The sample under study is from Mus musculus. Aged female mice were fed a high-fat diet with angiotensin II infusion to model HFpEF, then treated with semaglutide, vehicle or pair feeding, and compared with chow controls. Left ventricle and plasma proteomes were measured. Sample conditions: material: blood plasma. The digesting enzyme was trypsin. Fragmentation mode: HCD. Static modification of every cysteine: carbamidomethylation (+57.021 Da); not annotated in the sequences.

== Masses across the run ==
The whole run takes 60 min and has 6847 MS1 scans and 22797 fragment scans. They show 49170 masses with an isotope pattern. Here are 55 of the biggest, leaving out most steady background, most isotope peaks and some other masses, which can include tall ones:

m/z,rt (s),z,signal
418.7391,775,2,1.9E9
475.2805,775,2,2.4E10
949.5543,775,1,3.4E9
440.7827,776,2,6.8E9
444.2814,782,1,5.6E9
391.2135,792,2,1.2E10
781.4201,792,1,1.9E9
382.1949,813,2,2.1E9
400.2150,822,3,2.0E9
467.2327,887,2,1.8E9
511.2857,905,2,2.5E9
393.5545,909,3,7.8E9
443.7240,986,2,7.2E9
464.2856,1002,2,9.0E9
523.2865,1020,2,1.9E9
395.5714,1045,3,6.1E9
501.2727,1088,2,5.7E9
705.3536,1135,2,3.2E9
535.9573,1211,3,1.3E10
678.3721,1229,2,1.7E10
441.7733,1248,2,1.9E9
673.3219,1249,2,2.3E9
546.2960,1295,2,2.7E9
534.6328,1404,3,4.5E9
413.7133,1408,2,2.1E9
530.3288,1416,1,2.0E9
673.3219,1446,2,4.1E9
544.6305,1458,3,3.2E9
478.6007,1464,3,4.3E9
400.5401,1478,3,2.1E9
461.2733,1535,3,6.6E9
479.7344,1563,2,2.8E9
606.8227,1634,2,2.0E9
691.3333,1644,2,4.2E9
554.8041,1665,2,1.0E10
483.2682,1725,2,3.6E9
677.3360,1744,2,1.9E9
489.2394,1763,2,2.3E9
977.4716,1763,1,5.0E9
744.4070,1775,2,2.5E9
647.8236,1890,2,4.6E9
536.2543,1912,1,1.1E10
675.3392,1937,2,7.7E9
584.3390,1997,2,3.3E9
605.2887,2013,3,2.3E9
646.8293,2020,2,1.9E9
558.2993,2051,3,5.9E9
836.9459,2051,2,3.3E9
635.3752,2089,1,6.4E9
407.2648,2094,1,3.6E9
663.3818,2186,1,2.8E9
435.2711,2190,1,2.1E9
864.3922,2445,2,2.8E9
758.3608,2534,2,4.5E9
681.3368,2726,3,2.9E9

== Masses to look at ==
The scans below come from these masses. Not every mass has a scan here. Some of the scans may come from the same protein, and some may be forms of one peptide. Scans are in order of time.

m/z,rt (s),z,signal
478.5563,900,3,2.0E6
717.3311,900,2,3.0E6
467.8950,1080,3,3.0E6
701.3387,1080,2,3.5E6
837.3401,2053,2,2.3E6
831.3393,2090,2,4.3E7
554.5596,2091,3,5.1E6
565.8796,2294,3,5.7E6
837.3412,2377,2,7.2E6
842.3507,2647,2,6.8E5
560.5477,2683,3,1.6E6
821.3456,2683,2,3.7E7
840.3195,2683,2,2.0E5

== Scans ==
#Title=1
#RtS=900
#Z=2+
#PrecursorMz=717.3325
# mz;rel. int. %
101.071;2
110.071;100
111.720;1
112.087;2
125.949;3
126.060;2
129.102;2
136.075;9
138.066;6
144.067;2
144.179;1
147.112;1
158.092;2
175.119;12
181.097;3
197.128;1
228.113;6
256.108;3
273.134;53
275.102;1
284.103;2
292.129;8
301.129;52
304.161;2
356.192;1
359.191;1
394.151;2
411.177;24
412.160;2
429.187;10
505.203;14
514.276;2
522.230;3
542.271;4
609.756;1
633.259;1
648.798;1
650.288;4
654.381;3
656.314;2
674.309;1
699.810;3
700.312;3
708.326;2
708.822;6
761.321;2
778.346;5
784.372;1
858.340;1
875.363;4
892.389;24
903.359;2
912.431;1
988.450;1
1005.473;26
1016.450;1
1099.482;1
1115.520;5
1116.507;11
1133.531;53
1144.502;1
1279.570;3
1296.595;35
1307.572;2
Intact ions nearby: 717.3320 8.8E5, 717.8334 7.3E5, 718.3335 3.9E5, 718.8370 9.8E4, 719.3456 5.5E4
Putative peptide: HYQINQQW(diox)ER [90%]
Peak annotations:
- y1, 175.119
- y2, 304.161
- y3, 522.230
- y4, 650.288
- y5, 778.346
- y6, 892.389
- y7, 1005.473
- y8, 1133.531
- y9, 1296.595
- y9++, 648.798
- b2, 301.129
- b3, 429.187
- b4, 542.271
- b5, 656.314
- b6, 784.372
- b7, 912.431
- y1-NH3, 158.092
- y3-NH3, 505.203
- y4-NH3, 633.259
- y5-NH3, 761.321
- y6-NH3, 875.363
- y7-NH3, 988.450
- y8-H2O, 1115.520
- y8-NH3, 1116.507
- y9-NH3, 1279.570
- b3-H2O, 411.177
- b3-NH3, 412.160
- a2, 273.134
- a4, 514.276
- prec-H2O++, 708.326
- prec-NH3++, 708.822
- int YQ, 292.129
- int QIN, 356.192
- immonium Q, 101.071
- immonium H, 110.071
- immonium R-NH3, 112.087
- immonium Y, 136.075

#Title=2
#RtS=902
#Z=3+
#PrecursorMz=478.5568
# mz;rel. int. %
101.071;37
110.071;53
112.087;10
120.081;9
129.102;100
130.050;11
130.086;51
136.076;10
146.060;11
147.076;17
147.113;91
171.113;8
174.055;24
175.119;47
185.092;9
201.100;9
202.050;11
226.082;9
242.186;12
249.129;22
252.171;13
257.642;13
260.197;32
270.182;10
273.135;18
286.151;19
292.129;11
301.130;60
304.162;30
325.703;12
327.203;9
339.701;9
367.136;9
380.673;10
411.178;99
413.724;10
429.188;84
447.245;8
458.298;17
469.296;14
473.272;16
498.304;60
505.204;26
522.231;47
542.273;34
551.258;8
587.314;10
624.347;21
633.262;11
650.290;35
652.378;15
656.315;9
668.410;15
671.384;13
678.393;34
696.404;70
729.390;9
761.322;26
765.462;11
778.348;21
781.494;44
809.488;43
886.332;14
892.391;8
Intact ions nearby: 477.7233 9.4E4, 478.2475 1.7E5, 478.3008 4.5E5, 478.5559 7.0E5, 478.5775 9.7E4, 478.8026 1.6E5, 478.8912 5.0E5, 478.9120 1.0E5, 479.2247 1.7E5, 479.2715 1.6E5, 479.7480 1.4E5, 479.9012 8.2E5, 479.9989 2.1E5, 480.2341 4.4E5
The same neutral mass as scan 1, at another charge and at about the same time. The peaks in common include that scan's b4, b5, y1, y2, y3, y4, y5 and y6.
Putative peptide: HYQINQQW(diox)ER [90%]
Peak annotations:
- y1, 175.119
- y2, 304.162
- y3, 522.231
- y4, 650.290
- y5, 778.348
- y6, 892.391
- b2, 301.130
- b3, 429.188
- b4, 542.273
- b5, 656.315
- y2-H2O, 286.151
- y3-NH3, 505.204
- y4-NH3, 633.262
- y5-NH3, 761.322
- y5-H2O++, 380.673
- b3-H2O, 411.178
- a2, 273.135
- immonium Q, 101.071
- immonium H, 110.071
- immonium R-NH3, 112.087
- immonium Y, 136.076

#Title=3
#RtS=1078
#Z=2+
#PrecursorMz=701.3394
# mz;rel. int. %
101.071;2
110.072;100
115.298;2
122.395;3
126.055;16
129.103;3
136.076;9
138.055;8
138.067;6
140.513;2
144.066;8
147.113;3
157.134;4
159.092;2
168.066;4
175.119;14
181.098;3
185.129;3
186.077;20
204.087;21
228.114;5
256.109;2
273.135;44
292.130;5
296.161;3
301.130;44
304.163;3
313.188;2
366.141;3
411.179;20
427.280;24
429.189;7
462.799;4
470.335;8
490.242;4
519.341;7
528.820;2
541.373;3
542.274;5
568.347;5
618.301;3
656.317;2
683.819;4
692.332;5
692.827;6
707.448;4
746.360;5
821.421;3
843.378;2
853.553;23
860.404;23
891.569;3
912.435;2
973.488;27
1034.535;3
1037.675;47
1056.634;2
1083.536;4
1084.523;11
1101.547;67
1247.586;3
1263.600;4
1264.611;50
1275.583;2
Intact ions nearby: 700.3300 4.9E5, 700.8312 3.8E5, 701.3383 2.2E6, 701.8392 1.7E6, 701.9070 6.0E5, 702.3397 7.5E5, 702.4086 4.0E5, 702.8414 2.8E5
Compared with scan 2, the neutral mass is about 31.98 Da lighter. Shared peaks include scan 2's b2, b3, b4, b5, y1 and y2. Moved by the same mass: scan 2's y3 to 490.242, y4 to 618.301, y5 to 746.360, y6 to 860.404.
Putative peptide: HYQINQQWER [99%]
Peak annotations:
- y1, 175.119
- y2, 304.163
- y3, 490.242
- y4, 618.301
- y5, 746.360
- y6, 860.404
- y7, 973.488
- y8, 1101.547
- y9, 1264.611
- b2, 301.130
- b3, 429.189
- b4, 542.274
- b5, 656.317
- b7, 912.435
- y6-NH3, 843.378
- y8-H2O, 1083.536
- y8-NH3, 1084.523
- y9-NH3, 1247.586
- b3-H2O, 411.179
- a2, 273.135
- prec-H2O++, 692.332
- prec-NH3++, 692.827
- int YQ, 292.130
- immonium Q, 101.071
- immonium H, 110.072
- immonium Y, 136.076
- immonium W, 159.092

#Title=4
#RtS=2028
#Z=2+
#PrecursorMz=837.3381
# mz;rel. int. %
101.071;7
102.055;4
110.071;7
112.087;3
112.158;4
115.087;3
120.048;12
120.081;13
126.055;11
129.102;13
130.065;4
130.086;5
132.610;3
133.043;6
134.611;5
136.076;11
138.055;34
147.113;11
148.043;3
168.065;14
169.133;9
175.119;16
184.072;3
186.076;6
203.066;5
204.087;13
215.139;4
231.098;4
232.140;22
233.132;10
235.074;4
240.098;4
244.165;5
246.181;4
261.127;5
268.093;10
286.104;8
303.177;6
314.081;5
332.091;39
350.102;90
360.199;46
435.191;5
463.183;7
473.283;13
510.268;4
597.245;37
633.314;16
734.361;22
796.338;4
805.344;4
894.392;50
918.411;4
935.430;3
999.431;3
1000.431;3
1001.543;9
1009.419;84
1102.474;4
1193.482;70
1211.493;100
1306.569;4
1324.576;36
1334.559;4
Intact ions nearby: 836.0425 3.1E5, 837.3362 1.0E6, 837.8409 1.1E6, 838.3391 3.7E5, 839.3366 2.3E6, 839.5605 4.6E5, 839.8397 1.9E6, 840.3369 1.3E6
Putative peptide: DSM(ox)IW(ox)DCTCIGAGR [90%]
Peak annotations:
- y1, 175.119
- y2, 232.140
- y3, 303.177
- y4, 360.199
- y5, 473.283
- y6, 633.314
- y7, 734.361
- y8, 894.392
- y9, 1009.419
- y10, 1211.493
- y11, 1324.576
- b2, 203.066
- b3, 350.102
- b4, 463.183
- y10-H2O, 1193.482
- y10-H2O++, 597.245
- y11-H2O, 1306.569
- b3-CH4SO, 286.104
- b3-H2O, 332.091
- a4, 435.191
- prec-CH4SO++, 805.344
- int M(ox)I-CO, 233.132
- int SM(ox), 235.074
- int M(ox)I, 261.127
- immonium R-NH3, 112.087
- immonium C(cam), 133.043

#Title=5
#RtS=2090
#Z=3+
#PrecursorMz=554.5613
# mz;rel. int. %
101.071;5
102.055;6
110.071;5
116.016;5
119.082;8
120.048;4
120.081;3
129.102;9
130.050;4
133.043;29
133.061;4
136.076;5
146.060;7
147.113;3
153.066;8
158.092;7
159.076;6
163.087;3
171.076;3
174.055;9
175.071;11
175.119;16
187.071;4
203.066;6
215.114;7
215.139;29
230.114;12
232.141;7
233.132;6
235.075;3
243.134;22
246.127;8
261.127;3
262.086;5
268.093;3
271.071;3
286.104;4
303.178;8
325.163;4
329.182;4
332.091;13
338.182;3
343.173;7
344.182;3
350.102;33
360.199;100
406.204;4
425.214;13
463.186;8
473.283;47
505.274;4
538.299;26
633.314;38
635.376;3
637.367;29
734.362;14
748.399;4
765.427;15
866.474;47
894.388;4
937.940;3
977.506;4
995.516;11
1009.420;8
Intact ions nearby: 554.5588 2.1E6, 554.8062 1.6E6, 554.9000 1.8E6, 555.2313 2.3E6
Relative to scan 4, the neutral mass is about 12.00 Da lighter. The peaks in common include scan 4's y2, y3, y4, y5, y6, y7, y8 and y9.
Putative peptide: DSM(ox)IW(kyn)DCTCIGAGR [90%]
Peak annotations:
- y1, 175.119
- y2, 232.141
- y3, 303.178
- y4, 360.199
- y5, 473.283
- y6, 633.314
- y7, 734.362
- y8, 894.388
- y9, 1009.420
- b2, 203.066
- b3, 350.102
- b4, 463.186
- y1-NH3, 158.092
- y2-NH3, 215.114
- y4-NH3, 343.173
- b3-CH4SO, 286.104
- b3-H2O, 332.091
- a2, 175.071
- int M(ox)I-CO, 233.132
- int SM(ox), 235.075
- int M(ox)I, 261.127
- int CT, 262.086
- immonium C(cam), 133.043

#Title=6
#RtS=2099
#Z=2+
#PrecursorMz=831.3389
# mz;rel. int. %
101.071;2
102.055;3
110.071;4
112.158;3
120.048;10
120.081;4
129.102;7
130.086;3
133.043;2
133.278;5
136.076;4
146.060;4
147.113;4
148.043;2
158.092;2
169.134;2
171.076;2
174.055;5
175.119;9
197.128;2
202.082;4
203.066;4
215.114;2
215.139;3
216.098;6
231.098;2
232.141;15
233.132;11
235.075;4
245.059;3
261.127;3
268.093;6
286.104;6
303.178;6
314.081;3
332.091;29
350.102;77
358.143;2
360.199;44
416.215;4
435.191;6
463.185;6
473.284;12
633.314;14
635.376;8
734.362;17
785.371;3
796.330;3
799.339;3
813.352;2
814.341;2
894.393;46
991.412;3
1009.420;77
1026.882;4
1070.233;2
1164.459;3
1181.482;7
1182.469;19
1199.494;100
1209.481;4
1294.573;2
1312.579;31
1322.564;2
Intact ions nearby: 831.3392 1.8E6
Same neutral mass as scan 5, in a different charge state and at about the same time. Shared peaks include scan 5's y2, y3, y4, y5, y6, y7, y8 and y9.
Putative peptide: DSM(ox)IW(kyn)DCTCIGAGR [90%]
Peak annotations:
- y1, 175.119
- y2, 232.141
- y3, 303.178
- y4, 360.199
- y5, 473.284
- y6, 633.314
- y7, 734.362
- y8, 894.393
- y9, 1009.420
- y10, 1199.494
- y11, 1312.579
- b2, 203.066
- b3, 350.102
- b4, 463.185
- y1-NH3, 158.092
- y2-NH3, 215.114
- y9-H2O, 991.412
- y10-H2O, 1181.482
- y10-NH3, 1182.469
- y11-H2O, 1294.573
- b3-CH4SO, 286.104
- b3-H2O, 332.091
- a4, 435.191
- prec-CH4SO++, 799.339
- int M(ox)I-CO, 233.132
- int SM(ox), 235.075
- int M(ox)I, 261.127
- immonium C(cam), 133.043

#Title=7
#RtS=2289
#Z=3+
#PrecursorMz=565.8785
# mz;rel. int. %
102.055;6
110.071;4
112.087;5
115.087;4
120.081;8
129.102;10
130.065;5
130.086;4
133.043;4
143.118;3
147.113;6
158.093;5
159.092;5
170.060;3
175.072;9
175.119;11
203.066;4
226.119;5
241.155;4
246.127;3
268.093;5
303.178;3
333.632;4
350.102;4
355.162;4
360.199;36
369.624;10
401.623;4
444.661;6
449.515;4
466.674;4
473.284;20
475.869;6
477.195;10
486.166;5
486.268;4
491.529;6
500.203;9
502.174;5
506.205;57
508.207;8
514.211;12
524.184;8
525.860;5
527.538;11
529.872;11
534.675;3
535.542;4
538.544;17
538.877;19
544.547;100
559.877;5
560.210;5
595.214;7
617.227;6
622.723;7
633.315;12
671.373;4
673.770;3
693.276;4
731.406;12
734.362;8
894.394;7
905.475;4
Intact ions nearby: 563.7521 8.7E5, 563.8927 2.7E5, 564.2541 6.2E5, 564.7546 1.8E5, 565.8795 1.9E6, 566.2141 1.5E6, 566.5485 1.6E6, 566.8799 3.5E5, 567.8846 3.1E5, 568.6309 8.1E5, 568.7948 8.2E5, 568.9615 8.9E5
Relative to scan 4, this peptide measures about 21.95 Da heavier. Recurring here: that scan's b3, y1, y3, y4, y5, y6, y7 and y8.
Putative peptide: DSM(ox)IWDCTCIGAGR plus a calcium ion in place of two protons (+37.947 Da), site not determined [90%]
Peak annotations:
- y1, 175.119
- y3, 303.178
- y4, 360.199
- y5, 473.284
- y6, 633.315
- y7, 734.362
- y8, 894.394
- y9++, 524.184
- y10++, 617.227
- y11++, 673.770
- y11+++, 449.515
- y13+++, 527.538
- b2, 203.066
- b3, 350.102
- y1-NH3, 158.093
- a2, 175.072
- prec-CH4SO+++, 544.547
- prec-H2O+++, 559.877
- prec-NH3+++, 560.210
- immonium R-NH3, 112.087
- immonium C(cam), 133.043
- immonium W, 159.092

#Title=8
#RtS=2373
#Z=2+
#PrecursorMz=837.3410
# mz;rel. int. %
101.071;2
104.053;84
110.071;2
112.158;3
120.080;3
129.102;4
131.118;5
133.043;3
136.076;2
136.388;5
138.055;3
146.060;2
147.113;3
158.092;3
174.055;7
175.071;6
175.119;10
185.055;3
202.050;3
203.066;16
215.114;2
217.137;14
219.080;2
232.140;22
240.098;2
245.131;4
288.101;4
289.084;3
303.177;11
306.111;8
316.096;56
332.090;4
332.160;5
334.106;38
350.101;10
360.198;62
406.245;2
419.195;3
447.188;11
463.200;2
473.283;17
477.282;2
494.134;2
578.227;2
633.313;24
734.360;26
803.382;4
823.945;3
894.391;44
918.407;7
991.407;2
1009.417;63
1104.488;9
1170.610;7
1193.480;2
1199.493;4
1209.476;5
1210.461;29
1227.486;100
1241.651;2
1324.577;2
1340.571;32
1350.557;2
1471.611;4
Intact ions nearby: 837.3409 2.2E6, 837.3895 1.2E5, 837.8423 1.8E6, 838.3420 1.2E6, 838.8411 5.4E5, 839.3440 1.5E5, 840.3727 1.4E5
The same precursor as scan 4, but 6 min later. A modification may sit on another residue here, which would move the fragments between the two sites. Recurring here: scan 4's y2, y3, y4, y5, y6, y7, y8 and y9.
Putative peptide: DSMIW(diox)DCTCIGAGR [90%]
Peak annotations:
- y1, 175.119
- y2, 232.140
- y3, 303.177
- y4, 360.198
- y5, 473.283
- y6, 633.313
- y7, 734.360
- y8, 894.391
- y9, 1009.417
- y10, 1227.486
- y11, 1340.571
- y12, 1471.611
- b2, 203.066
- b3, 334.106
- b4, 447.188
- y1-NH3, 158.092
- y2-NH3, 215.114
- y9-H2O, 991.407
- y10-H2O, 1209.476
- y10-NH3, 1210.461
- b2-H2O, 185.055
- b3-H2O, 316.096
- a2, 175.071
- a3, 306.111
- a4, 419.195
- int MI-CO, 217.137
- int SM, 219.080
- int MI, 245.131
- int IW(diox), 332.160
- int MIW(diox), 463.200
- int W(diox)DC, 494.134
- int MIW(diox)D, 578.227
- immonium M, 104.053
- immonium C(cam), 133.043

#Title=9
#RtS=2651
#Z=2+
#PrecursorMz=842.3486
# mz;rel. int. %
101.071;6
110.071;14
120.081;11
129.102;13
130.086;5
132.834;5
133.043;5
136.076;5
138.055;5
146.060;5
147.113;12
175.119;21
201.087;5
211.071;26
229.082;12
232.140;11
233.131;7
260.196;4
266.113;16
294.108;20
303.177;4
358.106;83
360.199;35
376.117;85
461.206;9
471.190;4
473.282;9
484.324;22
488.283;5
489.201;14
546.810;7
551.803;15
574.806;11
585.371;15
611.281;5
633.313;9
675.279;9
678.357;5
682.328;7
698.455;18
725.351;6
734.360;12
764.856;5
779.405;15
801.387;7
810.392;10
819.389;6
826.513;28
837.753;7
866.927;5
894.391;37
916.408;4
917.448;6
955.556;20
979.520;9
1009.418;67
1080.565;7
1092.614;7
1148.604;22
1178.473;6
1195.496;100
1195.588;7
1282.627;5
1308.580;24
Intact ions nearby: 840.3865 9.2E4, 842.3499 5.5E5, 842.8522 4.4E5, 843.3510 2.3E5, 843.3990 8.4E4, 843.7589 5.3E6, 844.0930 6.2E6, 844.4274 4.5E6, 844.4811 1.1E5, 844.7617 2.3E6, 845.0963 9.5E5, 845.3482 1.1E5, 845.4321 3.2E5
Compared with scan 4, the neutral mass is about 10.02 Da heavier. Shared peaks include scan 4's y2, y3, y4, y5, y6, y7, y8 and y9.
Putative peptide: (+26)-DSM(ox)IWDCTCIGAGR [85%]
Peak annotations:
- y1, 175.119
- y2, 232.140
- y3, 303.177
- y4, 360.199
- y5, 473.282
- y6, 633.313
- y7, 734.360
- y8, 894.391
- y9, 1009.418
- y10, 1195.496
- y11, 1308.580
- b2, 229.082
- b3, 376.117
- b4, 489.201
- b5, 675.279
- y10-NH3, 1178.473
- b2-H2O, 211.071
- b3-H2O, 358.106
- b4-H2O, 471.190
- b5-CH4SO, 611.281
- a2, 201.087
- a4, 461.206
- immonium C(cam), 133.043

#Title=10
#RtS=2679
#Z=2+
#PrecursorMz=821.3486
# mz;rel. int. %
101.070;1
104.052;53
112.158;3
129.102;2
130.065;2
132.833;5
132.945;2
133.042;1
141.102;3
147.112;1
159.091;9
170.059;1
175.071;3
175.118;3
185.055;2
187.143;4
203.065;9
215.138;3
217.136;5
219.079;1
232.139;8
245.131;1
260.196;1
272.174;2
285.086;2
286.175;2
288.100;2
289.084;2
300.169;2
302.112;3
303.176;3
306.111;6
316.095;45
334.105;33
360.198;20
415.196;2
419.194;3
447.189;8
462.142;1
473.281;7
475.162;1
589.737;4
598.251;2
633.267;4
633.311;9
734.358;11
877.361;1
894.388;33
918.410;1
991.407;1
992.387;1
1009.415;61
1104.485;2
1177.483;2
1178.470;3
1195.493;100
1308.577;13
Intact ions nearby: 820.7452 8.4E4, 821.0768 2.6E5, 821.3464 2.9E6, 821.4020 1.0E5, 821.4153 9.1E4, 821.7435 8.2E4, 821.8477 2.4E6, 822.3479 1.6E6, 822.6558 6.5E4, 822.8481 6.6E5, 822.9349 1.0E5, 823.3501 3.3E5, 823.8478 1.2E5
Against scan 4, this peptide measures about 31.98 Da lighter. The peaks in common include that scan's y2, y3, y4, y5, y6, y7, y8 and y9.
Putative peptide: DSMIWDCTCIGAGR [99%]
Peak annotations:
- y1, 175.118
- y2, 232.139
- y3, 303.176
- y4, 360.198
- y5, 473.281
- y6, 633.311
- y7, 734.358
- y8, 894.388
- y9, 1009.415
- y10, 1195.493
- y10++, 598.251
- y11, 1308.577
- b2, 203.065
- b3, 334.105
- b4, 447.189
- b5, 633.267
- y8-NH3, 877.361
- y9-H2O, 991.407
- y9-NH3, 992.387
- y10-H2O, 1177.483
- y10-NH3, 1178.470
- y10-NH3++, 589.737
- b2-H2O, 185.055
- b3-H2O, 316.095
- a2, 175.071
- a3, 306.111
- a4, 419.194
- int MI-CO, 217.136
- int SM, 219.079
- int MI, 245.131
- int IW-CO, 272.174
- int IW, 300.169
- int WD, 302.112
- int IWD, 415.196
- int WDC, 462.142
- immonium M, 104.052
- immonium C(cam), 133.042
- immonium W, 159.091

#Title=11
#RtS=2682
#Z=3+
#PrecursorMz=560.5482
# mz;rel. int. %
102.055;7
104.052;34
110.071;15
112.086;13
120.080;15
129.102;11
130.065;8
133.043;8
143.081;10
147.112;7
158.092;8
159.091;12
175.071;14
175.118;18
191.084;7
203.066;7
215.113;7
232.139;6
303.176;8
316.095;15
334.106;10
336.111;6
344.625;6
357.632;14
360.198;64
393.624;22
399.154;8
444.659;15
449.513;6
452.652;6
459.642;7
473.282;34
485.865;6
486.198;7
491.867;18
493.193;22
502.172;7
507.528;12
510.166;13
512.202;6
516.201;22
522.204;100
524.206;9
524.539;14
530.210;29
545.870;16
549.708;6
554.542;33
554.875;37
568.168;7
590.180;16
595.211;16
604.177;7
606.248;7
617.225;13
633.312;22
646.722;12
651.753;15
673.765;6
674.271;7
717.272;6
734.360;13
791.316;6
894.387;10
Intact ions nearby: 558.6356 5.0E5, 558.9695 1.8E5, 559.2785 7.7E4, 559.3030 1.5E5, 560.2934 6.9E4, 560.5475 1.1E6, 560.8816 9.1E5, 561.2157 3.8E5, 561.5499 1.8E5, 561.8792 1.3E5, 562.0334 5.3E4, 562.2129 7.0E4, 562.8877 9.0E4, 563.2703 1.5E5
Relative to scan 7, the neutral mass is about 15.99 Da lighter. The peaks in common include that scan's y4, y5, y6, y7, y8, y10++, y11++ and y11+++. Shifted by that mass, divided by the ion's charge: that scan's b3 to 334.106, y13+++ to 522.204.
Putative peptide: DSMIWDCTCIGAGR, carrying a calcium ion in place of two protons (+37.947 Da) at an undetermined site [90%]
Peak annotations:
- y1, 175.118
- y2, 232.139
- y3, 303.176
- y4, 360.198
- y5, 473.282
- y6, 633.312
- y7, 734.360
- y8, 894.387
- y10++, 617.225
- y11++, 673.765
- y11+++, 449.513
- y12+++, 493.193
- y13+++, 522.204
- b2, 203.066
- b3, 334.106
- y1-NH3, 158.092
- y2-NH3, 215.113
- b3-H2O, 316.095
- a2, 175.071
- prec-H2O+++, 554.542
- prec-NH3+++, 554.875
- immonium M, 104.052
- immonium R-NH3, 112.086
- immonium C(cam), 133.043
- immonium W, 159.091
- y11++ M+1, 674.271

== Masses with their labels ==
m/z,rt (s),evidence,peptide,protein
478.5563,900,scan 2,HYQINQQW(diox)ER,Fn1
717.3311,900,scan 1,HYQINQQW(diox)ER,Fn1
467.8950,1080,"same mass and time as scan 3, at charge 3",HYQINQQWER,Fn1
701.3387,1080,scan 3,HYQINQQWER,Fn1
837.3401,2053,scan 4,DSM(ox)IW(ox)DCTCIGAGR,Fn1
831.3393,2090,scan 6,DSM(ox)IW(kyn)DCTCIGAGR,Fn1
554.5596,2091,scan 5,DSM(ox)IW(kyn)DCTCIGAGR,Fn1
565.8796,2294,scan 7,DSM(ox)IWDCTCIGAGR + a calcium ion in place of two protons (+37.947 Da) (site open),Fn1
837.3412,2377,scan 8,DSMIW(diox)DCTCIGAGR,Fn1
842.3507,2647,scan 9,(+26)-DSM(ox)IWDCTCIGAGR,Fn1
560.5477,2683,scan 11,"DSMIWDCTCIGAGR and a calcium ion in place of two protons (+37.947 Da), position not fixed by the fragments",Fn1
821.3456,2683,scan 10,DSMIWDCTCIGAGR,Fn1
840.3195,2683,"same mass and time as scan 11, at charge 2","DSMIWDCTCIGAGR, carrying a calcium ion in place of two protons (+37.947 Da) at an undetermined site",Fn1

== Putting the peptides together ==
- Scans 1, 2, 3, 4, 5, 6, 7, 8, 9, 10 and 11: 2 peptides of Fibronectin (Fn1, P11276). These scans cover residues 59-68 and 118-131 of its 2477 residues.